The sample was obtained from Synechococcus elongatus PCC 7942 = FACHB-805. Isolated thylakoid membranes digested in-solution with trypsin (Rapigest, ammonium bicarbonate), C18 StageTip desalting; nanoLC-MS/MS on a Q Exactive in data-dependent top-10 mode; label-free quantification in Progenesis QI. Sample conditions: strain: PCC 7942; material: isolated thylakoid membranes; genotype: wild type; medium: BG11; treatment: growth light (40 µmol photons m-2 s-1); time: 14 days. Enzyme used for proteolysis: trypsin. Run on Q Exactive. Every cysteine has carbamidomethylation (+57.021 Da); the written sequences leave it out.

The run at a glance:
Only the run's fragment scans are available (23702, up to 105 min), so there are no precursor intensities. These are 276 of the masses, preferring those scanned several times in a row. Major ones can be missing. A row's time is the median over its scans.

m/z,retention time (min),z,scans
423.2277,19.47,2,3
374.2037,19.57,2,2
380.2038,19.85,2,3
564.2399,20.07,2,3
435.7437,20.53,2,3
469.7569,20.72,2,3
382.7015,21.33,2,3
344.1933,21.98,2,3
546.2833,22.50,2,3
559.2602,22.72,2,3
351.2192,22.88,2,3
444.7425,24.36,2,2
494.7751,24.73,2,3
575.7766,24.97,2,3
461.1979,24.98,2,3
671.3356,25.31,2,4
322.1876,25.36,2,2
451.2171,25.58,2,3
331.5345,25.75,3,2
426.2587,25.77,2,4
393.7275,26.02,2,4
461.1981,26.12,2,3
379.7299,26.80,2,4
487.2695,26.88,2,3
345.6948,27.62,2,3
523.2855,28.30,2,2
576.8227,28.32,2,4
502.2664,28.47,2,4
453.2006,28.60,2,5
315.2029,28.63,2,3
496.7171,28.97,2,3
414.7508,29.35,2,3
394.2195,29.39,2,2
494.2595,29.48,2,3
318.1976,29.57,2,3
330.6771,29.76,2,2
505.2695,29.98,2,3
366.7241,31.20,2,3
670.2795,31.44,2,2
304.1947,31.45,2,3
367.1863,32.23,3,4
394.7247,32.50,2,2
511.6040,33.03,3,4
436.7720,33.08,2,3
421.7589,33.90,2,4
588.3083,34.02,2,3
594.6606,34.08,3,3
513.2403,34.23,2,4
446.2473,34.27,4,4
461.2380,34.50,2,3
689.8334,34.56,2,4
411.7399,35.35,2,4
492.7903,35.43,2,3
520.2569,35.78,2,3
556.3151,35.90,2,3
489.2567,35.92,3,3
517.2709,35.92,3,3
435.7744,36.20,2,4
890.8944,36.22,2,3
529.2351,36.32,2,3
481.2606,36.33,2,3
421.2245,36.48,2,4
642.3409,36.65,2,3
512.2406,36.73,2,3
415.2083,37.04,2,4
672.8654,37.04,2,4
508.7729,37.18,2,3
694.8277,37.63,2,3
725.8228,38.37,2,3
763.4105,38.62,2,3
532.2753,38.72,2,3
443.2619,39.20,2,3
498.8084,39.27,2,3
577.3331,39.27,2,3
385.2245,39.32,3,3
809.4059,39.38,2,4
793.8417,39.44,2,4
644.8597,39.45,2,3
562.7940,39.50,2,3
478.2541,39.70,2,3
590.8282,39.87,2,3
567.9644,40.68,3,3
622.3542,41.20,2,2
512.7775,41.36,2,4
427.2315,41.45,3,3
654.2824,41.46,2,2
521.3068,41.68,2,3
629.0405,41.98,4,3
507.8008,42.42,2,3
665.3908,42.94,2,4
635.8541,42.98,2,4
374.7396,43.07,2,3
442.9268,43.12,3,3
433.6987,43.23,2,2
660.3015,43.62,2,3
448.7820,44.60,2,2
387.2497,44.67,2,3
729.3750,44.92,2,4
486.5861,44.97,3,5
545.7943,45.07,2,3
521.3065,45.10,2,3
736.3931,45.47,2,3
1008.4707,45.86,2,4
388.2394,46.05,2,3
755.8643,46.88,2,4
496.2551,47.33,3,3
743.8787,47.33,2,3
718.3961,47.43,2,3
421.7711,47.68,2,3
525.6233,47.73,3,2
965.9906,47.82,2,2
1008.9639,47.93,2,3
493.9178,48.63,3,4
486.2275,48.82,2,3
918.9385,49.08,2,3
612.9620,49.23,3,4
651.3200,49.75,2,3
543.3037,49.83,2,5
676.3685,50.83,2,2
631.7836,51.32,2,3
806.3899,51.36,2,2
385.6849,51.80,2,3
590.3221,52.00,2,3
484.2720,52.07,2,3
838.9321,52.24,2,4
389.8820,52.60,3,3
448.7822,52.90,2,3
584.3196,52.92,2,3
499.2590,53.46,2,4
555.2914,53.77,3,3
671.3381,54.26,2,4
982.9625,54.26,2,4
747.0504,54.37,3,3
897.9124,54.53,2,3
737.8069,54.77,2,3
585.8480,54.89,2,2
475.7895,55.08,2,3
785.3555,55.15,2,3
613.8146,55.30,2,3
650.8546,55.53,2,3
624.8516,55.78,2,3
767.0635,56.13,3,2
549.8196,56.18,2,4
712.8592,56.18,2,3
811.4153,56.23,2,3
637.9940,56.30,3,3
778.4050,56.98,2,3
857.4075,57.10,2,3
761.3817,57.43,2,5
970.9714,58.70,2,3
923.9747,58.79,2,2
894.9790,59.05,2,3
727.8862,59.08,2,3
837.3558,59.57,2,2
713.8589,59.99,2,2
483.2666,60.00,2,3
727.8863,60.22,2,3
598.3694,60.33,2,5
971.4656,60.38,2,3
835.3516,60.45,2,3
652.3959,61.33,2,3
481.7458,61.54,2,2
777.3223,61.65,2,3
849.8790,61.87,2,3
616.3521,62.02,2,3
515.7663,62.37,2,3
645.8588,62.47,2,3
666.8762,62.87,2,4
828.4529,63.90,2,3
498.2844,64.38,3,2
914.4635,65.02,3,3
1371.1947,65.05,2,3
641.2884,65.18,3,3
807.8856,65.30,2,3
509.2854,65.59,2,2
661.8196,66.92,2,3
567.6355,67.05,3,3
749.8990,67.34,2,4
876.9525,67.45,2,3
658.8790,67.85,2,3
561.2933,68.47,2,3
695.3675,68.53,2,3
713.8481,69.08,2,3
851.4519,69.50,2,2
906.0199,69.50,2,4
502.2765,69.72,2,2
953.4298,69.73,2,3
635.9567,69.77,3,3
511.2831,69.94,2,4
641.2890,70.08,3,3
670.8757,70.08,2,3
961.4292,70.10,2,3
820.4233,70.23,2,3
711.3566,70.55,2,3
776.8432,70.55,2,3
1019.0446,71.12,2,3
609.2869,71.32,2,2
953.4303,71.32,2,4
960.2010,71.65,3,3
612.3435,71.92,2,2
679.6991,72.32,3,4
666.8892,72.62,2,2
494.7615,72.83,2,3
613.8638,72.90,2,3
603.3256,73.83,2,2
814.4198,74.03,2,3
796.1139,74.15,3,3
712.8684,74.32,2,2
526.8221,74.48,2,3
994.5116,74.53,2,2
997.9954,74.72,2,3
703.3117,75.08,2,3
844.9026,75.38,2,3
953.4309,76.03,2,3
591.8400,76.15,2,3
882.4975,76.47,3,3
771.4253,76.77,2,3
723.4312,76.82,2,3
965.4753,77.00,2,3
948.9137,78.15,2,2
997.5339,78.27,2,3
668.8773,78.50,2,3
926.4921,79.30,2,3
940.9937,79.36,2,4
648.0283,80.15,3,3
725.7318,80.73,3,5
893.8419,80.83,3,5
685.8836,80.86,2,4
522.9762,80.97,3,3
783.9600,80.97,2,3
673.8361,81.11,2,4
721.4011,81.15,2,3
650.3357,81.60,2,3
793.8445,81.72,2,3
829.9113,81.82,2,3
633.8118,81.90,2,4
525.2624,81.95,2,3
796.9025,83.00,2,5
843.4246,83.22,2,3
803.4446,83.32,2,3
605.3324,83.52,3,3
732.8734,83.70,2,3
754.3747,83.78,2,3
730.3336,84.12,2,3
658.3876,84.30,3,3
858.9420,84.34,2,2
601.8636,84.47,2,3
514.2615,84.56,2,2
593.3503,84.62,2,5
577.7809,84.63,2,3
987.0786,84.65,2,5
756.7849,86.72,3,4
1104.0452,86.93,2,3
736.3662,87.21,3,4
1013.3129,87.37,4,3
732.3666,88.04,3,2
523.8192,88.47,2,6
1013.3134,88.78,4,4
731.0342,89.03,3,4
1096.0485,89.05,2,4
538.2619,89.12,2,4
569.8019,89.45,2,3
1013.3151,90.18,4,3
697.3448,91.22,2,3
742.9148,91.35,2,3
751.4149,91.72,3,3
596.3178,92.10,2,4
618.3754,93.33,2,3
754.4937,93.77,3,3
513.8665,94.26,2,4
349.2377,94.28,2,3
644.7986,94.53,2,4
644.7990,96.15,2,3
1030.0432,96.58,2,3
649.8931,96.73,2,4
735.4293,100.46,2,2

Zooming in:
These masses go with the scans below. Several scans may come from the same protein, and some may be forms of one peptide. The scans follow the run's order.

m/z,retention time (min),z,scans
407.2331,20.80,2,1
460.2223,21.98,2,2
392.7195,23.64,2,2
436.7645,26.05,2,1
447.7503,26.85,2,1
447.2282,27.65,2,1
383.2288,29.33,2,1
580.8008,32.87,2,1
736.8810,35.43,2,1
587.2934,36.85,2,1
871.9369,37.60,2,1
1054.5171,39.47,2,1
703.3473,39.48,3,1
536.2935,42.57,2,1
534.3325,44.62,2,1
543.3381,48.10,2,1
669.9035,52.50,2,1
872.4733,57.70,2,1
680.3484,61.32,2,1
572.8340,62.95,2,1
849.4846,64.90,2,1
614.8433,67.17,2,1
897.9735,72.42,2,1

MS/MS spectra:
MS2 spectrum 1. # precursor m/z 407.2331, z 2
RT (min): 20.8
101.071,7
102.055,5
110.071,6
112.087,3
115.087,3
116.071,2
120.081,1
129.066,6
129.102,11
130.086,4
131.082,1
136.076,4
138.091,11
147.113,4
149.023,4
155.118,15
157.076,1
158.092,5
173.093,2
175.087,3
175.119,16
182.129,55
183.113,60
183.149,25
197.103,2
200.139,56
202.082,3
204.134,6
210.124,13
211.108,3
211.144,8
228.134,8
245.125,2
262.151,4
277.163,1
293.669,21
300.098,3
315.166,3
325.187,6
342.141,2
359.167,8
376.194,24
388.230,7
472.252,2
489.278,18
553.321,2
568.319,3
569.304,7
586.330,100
Possible identities:
* QVPINSR (confidence 0.99)
Matched peaks:
586.330  y5
200.139  a2
183.149  internal-PI-CO
376.194  y3
293.669  y5^2
489.278  y4
175.119  y1
210.124  b2-H2O
211.144  internal-PI
359.167  y3-NH3
228.134  b2
569.304  y5-NH3
101.071  a1
325.187  b3
158.092  y1-NH3
262.151  y2
202.082  internal-NS
568.319  y5-H2O
112.087  imm(R-NH3)
211.108  b2-NH3
315.166  internal-INS
472.252  y4-NH3
245.125  y2-NH3

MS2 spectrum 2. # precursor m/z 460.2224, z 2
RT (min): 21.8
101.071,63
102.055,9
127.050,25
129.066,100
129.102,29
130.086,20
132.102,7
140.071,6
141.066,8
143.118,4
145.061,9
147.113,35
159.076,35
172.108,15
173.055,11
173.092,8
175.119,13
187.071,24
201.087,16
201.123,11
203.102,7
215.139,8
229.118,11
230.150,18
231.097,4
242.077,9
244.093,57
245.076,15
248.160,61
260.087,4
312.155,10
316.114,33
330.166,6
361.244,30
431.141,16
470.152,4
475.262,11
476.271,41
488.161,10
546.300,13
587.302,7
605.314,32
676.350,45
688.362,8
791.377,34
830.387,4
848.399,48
Possible identities:
* ENAELESK (confidence 0.75)
* another sequence or form (confidence 0.25)
Matched peaks:
244.093  b2
676.350  y6
476.271  y4
147.113  y1
605.314  y5
129.102  y1-H2O
130.086  y1-NH3
102.055  a1
587.302  y5-H2O
330.166  y6-NH3^2

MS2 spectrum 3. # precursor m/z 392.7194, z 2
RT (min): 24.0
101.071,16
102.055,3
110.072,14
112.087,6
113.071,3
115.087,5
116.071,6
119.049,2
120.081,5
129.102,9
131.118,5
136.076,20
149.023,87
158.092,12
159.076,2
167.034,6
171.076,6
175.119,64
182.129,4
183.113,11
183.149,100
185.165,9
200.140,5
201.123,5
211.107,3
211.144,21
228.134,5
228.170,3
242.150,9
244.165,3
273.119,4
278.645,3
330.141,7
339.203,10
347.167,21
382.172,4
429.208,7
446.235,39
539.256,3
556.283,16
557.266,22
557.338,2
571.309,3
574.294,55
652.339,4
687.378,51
Possible identities:
* PLQVGDR (confidence 0.99)
Matched peaks:
183.149  a2
175.119  y1
574.294  y5
687.378  y6
446.235  y4
557.266  y5-NH3
347.167  y3
211.144  b2
556.283  y5-H2O
101.071  imm(Q)
158.092  y1-NH3
339.203  b3
242.150  internal-LQ
330.141  y3-NH3
429.208  y4-NH3
112.087  imm(R-NH3)
200.140  internal-QV-CO
228.134  internal-QV
273.119  y2-NH3
278.645  y5-H2O^2

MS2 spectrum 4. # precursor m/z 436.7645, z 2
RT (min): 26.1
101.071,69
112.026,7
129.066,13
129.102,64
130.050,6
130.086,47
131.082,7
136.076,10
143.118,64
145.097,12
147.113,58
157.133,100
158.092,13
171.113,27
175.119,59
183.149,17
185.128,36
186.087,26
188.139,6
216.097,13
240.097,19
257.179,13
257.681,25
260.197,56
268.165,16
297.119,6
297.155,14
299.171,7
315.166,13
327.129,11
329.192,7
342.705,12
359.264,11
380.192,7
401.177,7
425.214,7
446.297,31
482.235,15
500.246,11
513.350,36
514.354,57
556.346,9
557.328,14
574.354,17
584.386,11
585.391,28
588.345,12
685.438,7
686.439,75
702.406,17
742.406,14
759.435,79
Possible identities:
* LGQQSVIK (confidence 0.99)
Matched peaks:
759.435  y7
101.071  imm(Q)
129.102  y1-H2O
143.118  a2
147.113  y1
260.197  y2
130.086  y1-NH3
446.297  y4
171.113  b2
574.354  y5
742.406  y7-NH3
557.328  y5-NH3
297.155  internal-QSV-H2O
315.166  internal-QSV
342.705  y6-H2O^2
359.264  y3
556.346  y5-H2O
401.177  internal-GQQS
299.171  b3

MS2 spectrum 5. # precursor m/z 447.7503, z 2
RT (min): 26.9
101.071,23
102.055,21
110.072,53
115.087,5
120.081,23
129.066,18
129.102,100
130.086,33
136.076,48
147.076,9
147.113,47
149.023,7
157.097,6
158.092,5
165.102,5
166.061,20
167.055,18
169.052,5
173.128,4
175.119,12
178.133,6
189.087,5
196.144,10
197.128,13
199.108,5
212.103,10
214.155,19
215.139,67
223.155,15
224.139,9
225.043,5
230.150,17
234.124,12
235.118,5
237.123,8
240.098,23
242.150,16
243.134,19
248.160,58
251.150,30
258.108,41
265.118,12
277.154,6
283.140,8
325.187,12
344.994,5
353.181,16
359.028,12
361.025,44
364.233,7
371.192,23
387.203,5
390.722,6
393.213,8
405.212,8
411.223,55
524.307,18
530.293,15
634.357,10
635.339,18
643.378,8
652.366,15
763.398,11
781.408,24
Possible identities:
* IEQIYTK (confidence 0.99)
Matched peaks:
129.102  y1-H2O
215.139  a2
248.160  y2
411.223  y3
136.076  imm(Y)
147.113  y1
258.108  internal-EQ
130.086  y1-NH3
781.408  y6
240.098  internal-EQ-H2O
101.071  imm(Q)
371.192  b3
102.055  imm(E)
243.134  b2
214.155  internal-QI-CO
635.339  y5-NH3
524.307  y4
230.150  y2-H2O
353.181  b3-H2O
242.150  internal-QI
652.366  y5
265.118  internal-YT
763.398  y6-H2O
634.357  y5-H2O
237.123  internal-YT-CO
393.213  y3-H2O
405.212  internal-QIY
277.154  internal-IY

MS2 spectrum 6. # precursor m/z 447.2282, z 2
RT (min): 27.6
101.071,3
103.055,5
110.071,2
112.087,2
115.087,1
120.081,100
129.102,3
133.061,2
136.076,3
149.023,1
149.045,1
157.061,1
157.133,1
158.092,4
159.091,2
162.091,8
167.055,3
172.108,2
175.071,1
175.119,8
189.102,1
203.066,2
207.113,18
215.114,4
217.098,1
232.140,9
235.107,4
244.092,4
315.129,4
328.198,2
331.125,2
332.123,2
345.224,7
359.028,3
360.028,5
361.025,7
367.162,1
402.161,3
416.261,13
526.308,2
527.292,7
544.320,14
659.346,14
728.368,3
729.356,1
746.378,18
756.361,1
Possible identities:
* FSDQAIGR (confidence 0.99)
Matched peaks:
120.081  imm(F)
746.378  y7
207.113  a2
544.320  y5
659.346  y6
416.261  y4
232.140  y2
175.119  y1
527.292  y5-NH3
345.224  y3
244.092  internal-DQ
315.129  internal-DQA
235.107  b2
215.114  y2-NH3
158.092  y1-NH3
101.071  imm(Q)
402.161  internal-SDQA
728.368  y7-H2O
331.125  internal-SDQ
203.066  internal-SD
112.087  imm(R-NH3)
332.123  b3-H2O
328.198  y3-NH3
217.098  b2-H2O
729.356  y7-NH3
175.071  internal-SD-CO

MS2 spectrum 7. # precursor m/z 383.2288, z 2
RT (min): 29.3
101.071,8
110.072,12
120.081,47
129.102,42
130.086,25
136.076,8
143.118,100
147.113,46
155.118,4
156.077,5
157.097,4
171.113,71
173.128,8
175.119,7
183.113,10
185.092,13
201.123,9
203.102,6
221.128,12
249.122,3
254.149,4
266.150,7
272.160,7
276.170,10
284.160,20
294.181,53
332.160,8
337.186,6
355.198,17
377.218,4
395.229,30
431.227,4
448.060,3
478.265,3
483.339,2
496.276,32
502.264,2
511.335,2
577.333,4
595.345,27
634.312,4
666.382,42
Possible identities:
* VAVTTFK (confidence 0.99)
Matched peaks:
143.118  a2
171.113  b2
294.181  y2
120.081  imm(F)
147.113  y1
129.102  y1-H2O
666.382  y6
496.276  y4
395.229  y3
595.345  y5
130.086  y1-NH3
185.092  internal-TT-H2O
221.128  internal-TF-CO
183.113  internal-VT-H2O
276.170  y2-H2O
201.123  internal-VT
173.128  internal-VT-CO
272.160  internal-AVT
203.102  internal-TT
577.333  y5-H2O
254.149  internal-AVT-H2O
377.218  y3-H2O
478.265  y4-H2O
249.122  internal-TF

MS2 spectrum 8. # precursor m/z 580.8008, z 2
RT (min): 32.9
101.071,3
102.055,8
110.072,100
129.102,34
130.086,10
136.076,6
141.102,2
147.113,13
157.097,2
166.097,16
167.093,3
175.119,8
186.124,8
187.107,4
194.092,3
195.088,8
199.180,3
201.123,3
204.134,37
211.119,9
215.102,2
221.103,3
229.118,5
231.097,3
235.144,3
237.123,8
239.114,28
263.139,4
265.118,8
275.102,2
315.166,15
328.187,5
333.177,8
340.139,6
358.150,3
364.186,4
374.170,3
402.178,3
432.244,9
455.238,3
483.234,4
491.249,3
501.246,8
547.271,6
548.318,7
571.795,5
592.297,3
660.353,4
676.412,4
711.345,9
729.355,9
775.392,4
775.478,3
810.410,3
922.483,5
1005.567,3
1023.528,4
Possible identities:
* HTYVIDVEGK (confidence 0.99)
Matched peaks:
110.072  imm(H)
204.134  y2
129.102  y1-H2O
239.114  b2
315.166  y3-H2O
147.113  y1
130.086  y1-NH3
211.119  a2
711.345  b6-H2O
432.244  y4
729.355  b6
237.123  internal-TY-CO
501.246  b4
333.177  y3
186.124  y2-H2O
265.118  internal-TY
102.055  imm(E)
136.076  imm(Y)
547.271  y5
229.118  internal-ID
328.187  internal-VID
571.795  precursor-H2O^2
922.483  y8
660.353  y6
187.107  y2-NH3
364.186  internal-TYV
263.139  internal-YV
483.234  b4-H2O
1023.528  y9
235.144  internal-YV-CO
221.103  b2-H2O
810.410  b7-H2O
201.123  internal-ID-CO
402.178  b3
491.249  internal-YVID
215.102  internal-DV
Further peaks fit a co-eluting peptide: GVTEVKPYLR, charge 2, m/z 581.34; its peaks: b2 157.097, y1 175.119, y4 548.318, y5 676.412, y6 775.478, y8 1005.567

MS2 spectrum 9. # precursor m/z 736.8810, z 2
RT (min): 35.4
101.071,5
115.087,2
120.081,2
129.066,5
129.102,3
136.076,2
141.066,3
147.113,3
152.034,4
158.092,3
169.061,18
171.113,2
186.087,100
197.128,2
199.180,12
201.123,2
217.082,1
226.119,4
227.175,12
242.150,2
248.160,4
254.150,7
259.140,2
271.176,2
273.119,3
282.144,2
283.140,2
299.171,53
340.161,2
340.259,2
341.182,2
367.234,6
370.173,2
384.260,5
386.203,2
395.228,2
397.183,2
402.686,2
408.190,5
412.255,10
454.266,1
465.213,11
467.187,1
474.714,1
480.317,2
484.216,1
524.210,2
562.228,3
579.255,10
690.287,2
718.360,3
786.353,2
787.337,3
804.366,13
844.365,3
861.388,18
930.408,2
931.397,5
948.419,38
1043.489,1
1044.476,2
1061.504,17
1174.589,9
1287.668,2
Possible identities:
* GQILISGPQNGCTK (confidence 0.99)
Matched peaks:
186.087  b2
299.171  b3
948.419  y9
861.388  y8
169.061  b2-NH3
1061.504  y10
804.366  y7
227.175  internal-IL
199.180  internal-IL-CO
465.213  y4
412.255  b4
579.255  y5
1174.589  y11
101.071  imm(Q)
384.260  a4
408.190  y3
931.397  y9-NH3
226.119  internal-PQ
248.160  y2
147.113  y1
158.092  a2
562.228  y5-NH3
129.102  y1-H2O
844.365  y8-NH3
787.337  y7-NH3
242.150  internal-QI
282.144  b3-NH3
930.408  y9-H2O
690.287  y6-NH3
271.176  a3
201.123  internal-IS
395.228  b4-NH3
1287.668  y12
370.173  internal-SGPQ
397.183  internal-GPQN
1044.476  y10-NH3
402.686  y7^2
340.259  internal-ILI
283.140  internal-GPQ
340.161  internal-PQN
786.353  y7-H2O
474.714  y9^2
1043.489  y10-H2O

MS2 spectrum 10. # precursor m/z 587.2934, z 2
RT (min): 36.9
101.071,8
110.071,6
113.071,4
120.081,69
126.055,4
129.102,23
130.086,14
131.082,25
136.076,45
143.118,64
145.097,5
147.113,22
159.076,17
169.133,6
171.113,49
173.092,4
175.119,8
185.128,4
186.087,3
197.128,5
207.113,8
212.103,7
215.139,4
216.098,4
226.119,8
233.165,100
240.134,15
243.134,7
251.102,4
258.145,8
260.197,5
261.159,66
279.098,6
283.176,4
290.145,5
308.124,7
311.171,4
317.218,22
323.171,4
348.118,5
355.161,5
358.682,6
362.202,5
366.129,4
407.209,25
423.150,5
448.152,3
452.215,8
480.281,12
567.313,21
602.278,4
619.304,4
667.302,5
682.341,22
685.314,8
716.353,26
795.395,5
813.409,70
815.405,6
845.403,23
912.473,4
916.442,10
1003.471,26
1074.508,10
Possible identities:
* VASAYDSYGLK (confidence 0.99)
Matched peaks:
143.118  a2
171.113  b2
136.076  imm(Y)
1003.471  y9
845.403  y7
129.102  y1-H2O
147.113  y1
682.341  y6
317.218  y3
567.313  y5
240.134  b3-H2O
130.086  y1-NH3
480.281  y4
916.442  y8
1074.508  y10
258.145  b3
308.124  internal-SYG
423.150  internal-DSYG
348.118  internal-YDS-H2O
260.197  y2
311.171  b4-H2O
366.129  internal-YDS

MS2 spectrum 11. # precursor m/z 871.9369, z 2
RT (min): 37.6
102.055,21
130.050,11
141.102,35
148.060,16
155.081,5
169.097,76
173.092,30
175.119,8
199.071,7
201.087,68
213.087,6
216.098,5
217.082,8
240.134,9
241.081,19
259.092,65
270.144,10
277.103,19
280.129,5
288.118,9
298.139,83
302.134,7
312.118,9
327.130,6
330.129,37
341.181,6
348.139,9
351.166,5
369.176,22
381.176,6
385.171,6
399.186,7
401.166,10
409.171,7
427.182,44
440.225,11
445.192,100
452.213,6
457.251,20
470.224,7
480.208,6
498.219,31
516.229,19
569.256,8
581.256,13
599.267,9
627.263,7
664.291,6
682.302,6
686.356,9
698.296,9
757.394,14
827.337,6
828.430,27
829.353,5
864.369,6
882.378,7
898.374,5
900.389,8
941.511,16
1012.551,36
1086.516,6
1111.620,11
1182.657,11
Possible identities:
* AGSESEAVAIAATQPGQR (confidence 0.99)
Matched peaks:
1012.551  y10
828.430  y8
102.055  imm(E)
457.251  y4
941.511  y9
757.394  y7
1111.620  y11
440.225  y4-NH3
1182.657  y12
686.356  y6
175.119  y1
327.130  b4-H2O
216.098  b3

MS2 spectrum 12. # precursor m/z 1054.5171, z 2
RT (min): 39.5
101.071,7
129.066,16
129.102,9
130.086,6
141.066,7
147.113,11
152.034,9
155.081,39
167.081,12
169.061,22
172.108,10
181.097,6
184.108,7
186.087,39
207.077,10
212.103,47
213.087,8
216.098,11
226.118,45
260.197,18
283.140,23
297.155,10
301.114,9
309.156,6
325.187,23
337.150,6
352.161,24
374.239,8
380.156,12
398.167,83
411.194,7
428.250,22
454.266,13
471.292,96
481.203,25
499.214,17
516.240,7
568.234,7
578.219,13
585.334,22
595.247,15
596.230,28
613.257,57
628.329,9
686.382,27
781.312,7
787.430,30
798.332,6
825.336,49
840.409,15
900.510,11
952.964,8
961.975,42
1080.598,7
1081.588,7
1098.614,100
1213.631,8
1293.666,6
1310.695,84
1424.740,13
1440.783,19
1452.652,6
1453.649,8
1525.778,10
Possible identities:
* GQPGAGDTNPDPTLTTNPNLK (confidence 0.99)
Matched peaks:
1098.614  y10
471.292  y4
1310.695  y12
398.167  internal-PGAGD
212.103  internal-NP
226.118  internal-QP
961.975  y19^2
155.081  internal-PG
186.087  b2
787.430  y7
686.382  y6
283.140  b3
325.187  internal-PNL
169.061  b2-NH3
585.334  y5
260.197  y2
499.214  internal-PGAGDT
129.066  internal-GA
840.409  y16-H2O^2
454.266  y4-NH3
1424.740  y13
147.113  y1
216.098  internal-TN
900.510  y8
1525.778  y14
129.102  y1-H2O
301.114  internal-GAGD
628.329  internal-PTLTTN
213.087  internal-PD
1213.631  y11
952.964  y19-H2O^2
374.239  y3
1081.588  y10-NH3
184.108  internal-NP-CO
101.071  imm(Q)
781.312  b9-NH3
411.194  b5
1080.598  y10-H2O
1293.666  y12-NH3
130.086  y1-NH3
798.332  b9

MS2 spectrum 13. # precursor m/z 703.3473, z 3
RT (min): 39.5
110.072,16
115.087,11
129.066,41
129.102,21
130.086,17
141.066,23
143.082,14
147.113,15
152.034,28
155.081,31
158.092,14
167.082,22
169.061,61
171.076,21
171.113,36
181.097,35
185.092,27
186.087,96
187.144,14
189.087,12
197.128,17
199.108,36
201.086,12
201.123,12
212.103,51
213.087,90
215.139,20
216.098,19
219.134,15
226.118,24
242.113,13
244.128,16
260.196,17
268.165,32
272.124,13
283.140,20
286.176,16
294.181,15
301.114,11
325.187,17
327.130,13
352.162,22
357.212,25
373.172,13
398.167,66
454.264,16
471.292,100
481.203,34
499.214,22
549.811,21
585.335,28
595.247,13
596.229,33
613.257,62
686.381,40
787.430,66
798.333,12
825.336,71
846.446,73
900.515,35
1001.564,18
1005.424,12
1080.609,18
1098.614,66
Same neutral mass as scan 12, in a different charge state and at about the same time. Shared peaks include scan 12's y1, y2, y4, y5, y6, y7, y8 and y10.
Possible identities:
* GQPGAGDTNPDPTLTTNPNLK (confidence 0.99)
Matched peaks:
471.292  y4
186.087  b2
1098.614  y10
398.167  internal-PGAGD
787.430  y7
169.061  b2-NH3
686.381  y6
900.515  y8
585.335  y5
357.212  y3-NH3
226.118  internal-PGA
499.214  internal-PGAGDT
549.811  y10^2
129.102  y1-H2O
283.140  b3
1001.564  y9
1080.609  y10-H2O
325.187  internal-PNL
260.196  y2
130.086  y1-NH3
454.264  y4-NH3
147.113  y1
158.092  a2
327.130  internal-NPD
798.333  b9
301.114  internal-GAGD

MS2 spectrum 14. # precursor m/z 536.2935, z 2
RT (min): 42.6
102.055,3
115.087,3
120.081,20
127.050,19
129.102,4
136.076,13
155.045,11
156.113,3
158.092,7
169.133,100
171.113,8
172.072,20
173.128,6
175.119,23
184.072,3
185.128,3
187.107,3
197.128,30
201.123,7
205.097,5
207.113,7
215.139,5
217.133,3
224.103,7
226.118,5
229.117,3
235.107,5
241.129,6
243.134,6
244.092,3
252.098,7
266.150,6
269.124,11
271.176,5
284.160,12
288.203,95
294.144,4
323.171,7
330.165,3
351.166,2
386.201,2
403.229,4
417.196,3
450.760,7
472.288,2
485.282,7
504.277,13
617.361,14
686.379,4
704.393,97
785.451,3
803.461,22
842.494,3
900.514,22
Possible identities:
* GNPVSLTDLR (confidence 0.99)
Matched peaks:
169.133  internal-PV-CO
704.393  y6
288.203  y2
197.128  internal-PV
175.119  y1
803.461  y7
900.514  y8
172.072  b2
617.361  y5
504.277  y4
284.160  internal-PVS
155.045  b2-NH3
269.124  b3
252.098  b3-NH3
158.092  y1-NH3
201.123  internal-SL
450.760  y8^2
266.150  internal-PVS-H2O
173.128  internal-SL-CO
241.129  a3
215.139  internal-LT
271.176  y2-NH3
403.229  y3
686.379  y6-H2O
417.196  internal-SLTD
330.165  internal-LTD
229.117  internal-DL
785.451  y7-H2O
187.107  internal-VS
386.201  y3-NH3
351.166  b4-NH3

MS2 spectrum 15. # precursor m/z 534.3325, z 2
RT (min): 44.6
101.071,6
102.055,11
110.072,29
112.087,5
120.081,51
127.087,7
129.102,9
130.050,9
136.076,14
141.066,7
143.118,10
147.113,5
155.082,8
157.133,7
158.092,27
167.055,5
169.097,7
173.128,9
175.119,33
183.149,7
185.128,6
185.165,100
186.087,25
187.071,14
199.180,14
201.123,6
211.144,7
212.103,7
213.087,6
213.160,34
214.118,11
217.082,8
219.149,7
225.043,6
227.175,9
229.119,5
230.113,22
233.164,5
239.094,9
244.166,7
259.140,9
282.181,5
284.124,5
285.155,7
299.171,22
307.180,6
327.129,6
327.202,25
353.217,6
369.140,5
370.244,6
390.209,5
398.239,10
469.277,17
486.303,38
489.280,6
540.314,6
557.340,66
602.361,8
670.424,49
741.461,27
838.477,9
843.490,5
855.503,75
Possible identities:
* LVNAIAPLTR (confidence 0.99)
Matched peaks:
185.165  a2
855.503  y8
557.340  y5
670.424  y6
486.303  y4
213.160  b2
175.119  y1
741.461  y7
158.092  y1-NH3
327.202  b3
186.087  internal-NA
299.171  internal-NAI
469.277  y4-NH3
214.118  internal-VN
398.239  b4
259.140  y2-NH3
838.477  y8-NH3
183.149  internal-PL-CO
285.155  internal-VNA
211.144  internal-PL
157.133  internal-AI-CO
169.097  internal-AP
540.314  y5-NH3
353.217  internal-AIAP
185.128  internal-AI
370.244  a4
282.181  internal-IAP
112.087  imm(R-NH3)

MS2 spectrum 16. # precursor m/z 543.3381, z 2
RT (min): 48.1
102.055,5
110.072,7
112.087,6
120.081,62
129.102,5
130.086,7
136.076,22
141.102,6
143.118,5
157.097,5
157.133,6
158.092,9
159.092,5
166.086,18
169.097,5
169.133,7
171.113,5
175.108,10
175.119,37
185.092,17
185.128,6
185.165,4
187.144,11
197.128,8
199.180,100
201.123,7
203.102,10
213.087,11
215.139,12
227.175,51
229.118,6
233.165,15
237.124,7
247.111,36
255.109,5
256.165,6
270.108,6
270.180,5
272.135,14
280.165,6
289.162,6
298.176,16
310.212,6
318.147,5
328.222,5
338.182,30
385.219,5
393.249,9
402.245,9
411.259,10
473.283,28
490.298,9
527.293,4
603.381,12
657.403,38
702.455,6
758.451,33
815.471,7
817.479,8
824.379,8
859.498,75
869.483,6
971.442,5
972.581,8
Possible identities:
* LLTTIAALNR (confidence 0.99)
Matched peaks:
199.180  a2
859.498  y8
227.175  b2
657.403  y6
175.119  y1
758.451  y7
473.283  y4
185.092  internal-TT-H2O
272.135  y2-NH3
215.139  internal-LT
187.144  internal-LT-CO
411.259  b4-H2O
203.102  internal-TT
175.108  internal-TT-CO
158.092  y1-NH3
402.245  y3
197.128  internal-LT-H2O
972.581  y9
256.165  internal-IAA
310.212  b3-H2O
112.087  imm(R-NH3)
289.162  y2
157.133  internal-IA-CO
185.128  internal-IA
385.219  y3-NH3
328.222  b3
527.293  y5-NH3

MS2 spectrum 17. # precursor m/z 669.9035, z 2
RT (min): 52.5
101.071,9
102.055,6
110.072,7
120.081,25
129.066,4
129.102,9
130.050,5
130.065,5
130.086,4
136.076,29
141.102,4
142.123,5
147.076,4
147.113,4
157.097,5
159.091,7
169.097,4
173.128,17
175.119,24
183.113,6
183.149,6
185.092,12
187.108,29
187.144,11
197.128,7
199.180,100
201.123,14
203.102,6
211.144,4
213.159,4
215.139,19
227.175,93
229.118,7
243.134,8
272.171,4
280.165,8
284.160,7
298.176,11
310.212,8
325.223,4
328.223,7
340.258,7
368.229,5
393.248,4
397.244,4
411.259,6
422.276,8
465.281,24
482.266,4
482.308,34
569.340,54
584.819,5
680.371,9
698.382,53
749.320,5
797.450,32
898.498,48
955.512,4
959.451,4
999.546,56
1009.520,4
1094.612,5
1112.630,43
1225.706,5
Possible identities:
* ILLTTVESPPLR (confidence 0.99)
Matched peaks:
199.180  a2
227.175  b2
999.546  y9
569.340  y5
698.382  y6
898.498  y8
1112.630  y10
482.308  y4
797.450  y7
465.281  y4-NH3
175.119  y1
215.139  internal-LT
173.128  internal-TV-CO
201.123  internal-TV
185.092  internal-SP
187.144  internal-LT-CO
680.371  y6-H2O
310.212  internal-LLT-H2O
328.223  internal-LLT
340.258  b3
197.128  internal-LT-H2O
229.118  internal-VE
183.149  internal-PL-CO
183.113  internal-TV-H2O
102.055  imm(E)
203.102  internal-TT
1094.612  y10-H2O
368.229  y3-NH3
157.097  internal-SP-CO
1225.706  y11
211.144  internal-PL

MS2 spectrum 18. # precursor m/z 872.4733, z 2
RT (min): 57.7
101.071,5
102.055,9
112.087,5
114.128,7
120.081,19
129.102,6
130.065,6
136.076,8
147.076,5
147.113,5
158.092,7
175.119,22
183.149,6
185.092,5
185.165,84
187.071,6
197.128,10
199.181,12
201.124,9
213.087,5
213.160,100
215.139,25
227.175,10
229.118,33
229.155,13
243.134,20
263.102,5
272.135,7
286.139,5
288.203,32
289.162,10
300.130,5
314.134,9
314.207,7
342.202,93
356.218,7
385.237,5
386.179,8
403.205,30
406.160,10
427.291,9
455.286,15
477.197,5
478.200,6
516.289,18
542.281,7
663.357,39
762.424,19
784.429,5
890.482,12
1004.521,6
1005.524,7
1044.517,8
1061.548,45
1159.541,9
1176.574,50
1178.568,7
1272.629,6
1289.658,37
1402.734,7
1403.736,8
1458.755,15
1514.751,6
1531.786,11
Possible identities:
* IVEILDGNQVFINNR (confidence 0.99)
Matched peaks:
213.160  b2
342.202  b3
185.165  a2
1176.574  y10
1061.548  y9
663.357  y5
1289.658  y11
229.118  internal-VE
403.205  y3
215.139  internal-EI-CO
175.119  y1
243.134  internal-EI
762.424  y6
120.081  imm(F)
516.289  y4
455.286  b4
890.482  y7
199.181  internal-IL-CO
1531.786  y13
289.162  y2
227.175  internal-IL
427.291  a4
1159.541  y10-NH3
102.055  imm(E)
201.124  internal-VE-CO
386.179  y3-NH3
1044.517  y9-NH3
1403.736  y12 isotope
314.207  a3
272.135  y2-NH3
158.092  y1-NH3
1005.524  y8 isotope
1402.734  y12
356.218  internal-EIL
1272.629  y11-NH3
1004.521  y8
1514.751  y13-NH3
300.130  internal-GNQ
286.139  internal-LDG
112.087  imm(R-NH3)
101.071  imm(Q)

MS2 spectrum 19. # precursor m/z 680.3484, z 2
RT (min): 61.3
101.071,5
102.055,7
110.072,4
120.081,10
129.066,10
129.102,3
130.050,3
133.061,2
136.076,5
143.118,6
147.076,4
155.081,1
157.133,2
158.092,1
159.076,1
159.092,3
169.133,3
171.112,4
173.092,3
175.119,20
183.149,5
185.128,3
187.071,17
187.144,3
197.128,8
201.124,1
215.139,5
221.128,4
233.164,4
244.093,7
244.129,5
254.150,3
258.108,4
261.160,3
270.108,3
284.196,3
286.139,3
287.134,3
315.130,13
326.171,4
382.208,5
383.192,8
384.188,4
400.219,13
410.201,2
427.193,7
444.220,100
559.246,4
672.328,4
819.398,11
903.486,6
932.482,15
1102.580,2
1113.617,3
Possible identities:
* AGEGILFLDPGDR (confidence 0.99)
Matched peaks:
444.220  y4
175.119  y1
187.071  internal-GE
932.482  y8
315.130  b4
819.398  y7
120.081  imm(F)
129.066  b2
383.192  internal-LDPG
244.093  internal-GEG
427.193  y4-NH3
102.055  imm(E)
143.118  internal-GI-CO
101.071  a2
326.171  internal-LDP
171.112  internal-GI
258.108  b3
672.328  y6
233.164  internal-LF-CO
559.246  y5
261.160  internal-LF
287.134  a4
284.196  internal-GIL
270.108  internal-DPG
410.201  y7^2
1102.580  y10
155.081  internal-PG
158.092  y1-NH3
159.076  internal-GE-CO

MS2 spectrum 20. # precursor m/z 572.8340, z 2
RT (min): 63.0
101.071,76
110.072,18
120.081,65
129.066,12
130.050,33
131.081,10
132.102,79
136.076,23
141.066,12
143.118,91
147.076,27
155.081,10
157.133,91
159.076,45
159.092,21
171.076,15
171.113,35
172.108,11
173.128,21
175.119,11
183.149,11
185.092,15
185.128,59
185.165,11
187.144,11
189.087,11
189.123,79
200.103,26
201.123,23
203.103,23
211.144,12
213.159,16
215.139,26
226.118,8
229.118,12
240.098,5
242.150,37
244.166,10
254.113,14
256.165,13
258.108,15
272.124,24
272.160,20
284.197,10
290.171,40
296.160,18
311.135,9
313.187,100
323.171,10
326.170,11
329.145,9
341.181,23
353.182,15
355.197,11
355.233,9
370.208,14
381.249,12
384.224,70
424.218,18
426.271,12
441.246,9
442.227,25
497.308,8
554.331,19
Possible identities:
* ALQAIGISTTGL (confidence 0.99)
Matched peaks:
313.187  b3
157.133  a2
132.102  y1
189.123  y2
101.071  imm(Q)
384.224  b4
185.128  b2
290.171  y3
242.150  internal-AIG
171.113  y2-H2O
272.160  y3-H2O
554.331  b6
296.160  b3-NH3
370.208  internal-QAIG
426.271  internal-LQAI
284.197  internal-IGI
355.233  internal-AIGI
497.308  b5

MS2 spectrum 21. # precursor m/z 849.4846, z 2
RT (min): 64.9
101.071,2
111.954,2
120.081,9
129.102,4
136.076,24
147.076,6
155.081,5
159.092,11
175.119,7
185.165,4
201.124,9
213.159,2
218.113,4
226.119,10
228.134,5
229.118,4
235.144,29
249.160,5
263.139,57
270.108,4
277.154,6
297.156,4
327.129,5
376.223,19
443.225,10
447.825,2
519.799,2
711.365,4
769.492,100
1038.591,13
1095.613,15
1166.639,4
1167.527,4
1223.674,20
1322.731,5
Possible identities:
* VYLVGAGPGDPGLLTLR (confidence 0.99)
Matched peaks:
769.492  y7
263.139  b2
235.144  a2
136.076  imm(Y)
1223.674  y13
376.223  b3
1095.613  y11
1038.591  y10
226.119  internal-AGP
175.119  y1
277.154  internal-YL
155.081  internal-GP
228.134  internal-VGA
327.129  internal-GPGD
249.160  internal-YL-CO
1322.731  y14
270.108  internal-PGD
185.165  internal-LV-CO
519.799  y10^2
213.159  internal-LV

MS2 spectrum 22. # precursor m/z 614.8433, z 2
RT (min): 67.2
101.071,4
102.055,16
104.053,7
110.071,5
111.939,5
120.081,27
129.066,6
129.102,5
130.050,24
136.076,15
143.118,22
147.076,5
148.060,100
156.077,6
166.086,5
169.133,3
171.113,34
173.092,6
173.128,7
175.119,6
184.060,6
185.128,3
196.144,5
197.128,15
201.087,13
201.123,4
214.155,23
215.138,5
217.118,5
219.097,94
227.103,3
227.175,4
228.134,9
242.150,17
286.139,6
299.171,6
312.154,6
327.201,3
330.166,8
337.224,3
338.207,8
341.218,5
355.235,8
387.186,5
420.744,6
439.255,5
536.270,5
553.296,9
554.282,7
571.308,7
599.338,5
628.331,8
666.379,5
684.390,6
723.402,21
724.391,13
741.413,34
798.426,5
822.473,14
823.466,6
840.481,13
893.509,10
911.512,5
Possible identities:
* QILTDLGVAVAE (confidence 0.99)
Matched peaks:
148.060  y1
219.097  y2
741.413  b7
171.113  internal-LG
130.050  y1-H2O
214.155  a2
143.118  internal-LG-CO
723.402  b7-H2O
242.150  b2
102.055  imm(E)
197.128  internal-LT-H2O
822.473  b8-H2O
201.087  y2-H2O
840.481  b8
724.391  b7-NH3
893.509  b9-H2O
553.296  b5-H2O
228.134  internal-GVA
355.235  b3
338.207  b3-NH3
330.166  internal-LTD
571.308  b5
554.282  b5-NH3
286.139  internal-DLG
684.390  b6
312.154  internal-LTD-H2O
911.512  b9
215.138  internal-LT
666.379  b6-H2O
387.186  internal-TDLG
439.255  b4-NH3
341.218  internal-LGVA
101.071  a1
227.175  internal-IL
337.224  b3-H2O
327.201  internal-GVAV

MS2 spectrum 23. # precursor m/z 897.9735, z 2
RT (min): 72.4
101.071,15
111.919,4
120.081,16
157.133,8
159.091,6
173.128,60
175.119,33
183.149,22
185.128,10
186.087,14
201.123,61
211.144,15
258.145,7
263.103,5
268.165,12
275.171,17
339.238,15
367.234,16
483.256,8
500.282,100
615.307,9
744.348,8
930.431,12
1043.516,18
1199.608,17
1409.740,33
Possible identities:
* SLGQPLGVLWEDPLDR (confidence 0.99)
Matched peaks:
500.282  y4
201.123  b2
173.128  a2
1409.740  y12
175.119  y1
183.149  internal-PL-CO
1043.516  y8
1199.608  y10
367.234  internal-PLGV
211.144  internal-PL
101.071  imm(Q)
186.087  internal-GQ
930.431  y7
268.165  internal-PLG
615.307  y5
744.348  y6
483.256  b5
258.145  b3
159.091  imm(W)

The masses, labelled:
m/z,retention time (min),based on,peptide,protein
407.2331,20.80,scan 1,QVPINSR,FecR protein domain-containing protein (Q31QH5)
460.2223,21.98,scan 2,ENAELESK (uncertain),-
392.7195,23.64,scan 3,PLQVGDR,thioredoxin-dependent peroxiredoxin (Q31M83)
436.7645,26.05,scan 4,LGQQSVIK,FecR protein domain-containing protein (Q31QH5)
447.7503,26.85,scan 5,IEQIYTK,thioredoxin-dependent peroxiredoxin (Q31M83)
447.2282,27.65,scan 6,FSDQAIGR,FecR protein domain-containing protein (Q31QH5)
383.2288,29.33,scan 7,VAVTTFK,FecR protein domain-containing protein (Q31QH5)
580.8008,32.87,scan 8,HTYVIDVEGK,thioredoxin-dependent peroxiredoxin (Q31M83)
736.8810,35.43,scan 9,GQILISGPQNGCTK,FecR protein domain-containing protein (Q31QH5)
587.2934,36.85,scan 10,VASAYDSYGLK,thioredoxin-dependent peroxiredoxin (Q31M83)
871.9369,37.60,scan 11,AGSESEAVAIAATQPGQR,D-alanyl-D-alanine carboxypeptidase/D-alanyl-D-alanine-endopeptidase (Q31LV5)
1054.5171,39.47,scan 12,GQPGAGDTNPDPTLTTNPNLK,FecR protein domain-containing protein (Q31QH5)
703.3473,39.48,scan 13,GQPGAGDTNPDPTLTTNPNLK,FecR protein domain-containing protein (Q31QH5)
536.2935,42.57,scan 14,GNPVSLTDLR,thioredoxin-dependent peroxiredoxin (Q31M83)
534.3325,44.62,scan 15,LVNAIAPLTR,D-alanyl-D-alanine carboxypeptidase/D-alanyl-D-alanine-endopeptidase (Q31LV5)
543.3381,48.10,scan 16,LLTTIAALNR,D-alanyl-D-alanine carboxypeptidase/D-alanyl-D-alanine-endopeptidase (Q31LV5)
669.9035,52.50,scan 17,ILLTTVESPPLR,D-alanyl-D-alanine carboxypeptidase/D-alanyl-D-alanine-endopeptidase (Q31LV5)
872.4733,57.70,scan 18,IVEILDGNQVFINNR,FecR protein domain-containing protein (Q31QH5)
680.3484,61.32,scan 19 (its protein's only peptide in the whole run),AGEGILFLDPGDR,gshB (rests on one peptide)
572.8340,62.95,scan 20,ALQAIGISTTGL,D-alanyl-D-alanine carboxypeptidase/D-alanyl-D-alanine-endopeptidase (Q31LV5)
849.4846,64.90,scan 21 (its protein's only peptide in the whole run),VYLVGAGPGDPGLLTLR,uroporphyrinogen-III C-methyltransferase (Q31JX9) (rests on one peptide)
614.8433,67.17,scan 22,QILTDLGVAVAE,thioredoxin-dependent peroxiredoxin (Q31M83)
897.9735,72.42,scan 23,SLGQPLGVLWEDPLDR,D-alanyl-D-alanine carboxypeptidase/D-alanyl-D-alanine-endopeptidase (Q31LV5)

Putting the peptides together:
- Scans 1, 4, 6, 7, 9, 12, 13 and 18: 7 peptides of FecR protein domain-containing protein (Synpcc7942_0662, Q31QH5). These scans cover residues 34-55, 73-88, 99-112 and 142-169 of its 304 residues.
- Scans 3, 5, 8, 10, 14 and 22: 6 peptides of thioredoxin-dependent peroxiredoxin (Synpcc7942_1806, Q31M83). These scans cover residues 2-8, 19-28, 98-108, 121-137 and 146-157 of its 157 residues.
- Scans 11, 15, 16, 17, 20 and 23: 6 peptides of D-alanyl-D-alanine carboxypeptidase/D-alanyl-D-alanine-endopeptidase (Synpcc7942_1934, Q31LV5). These scans cover residues 56-65, 161-176, 215-232, 263-274, 319-330 and 437-446 of its 449 residues.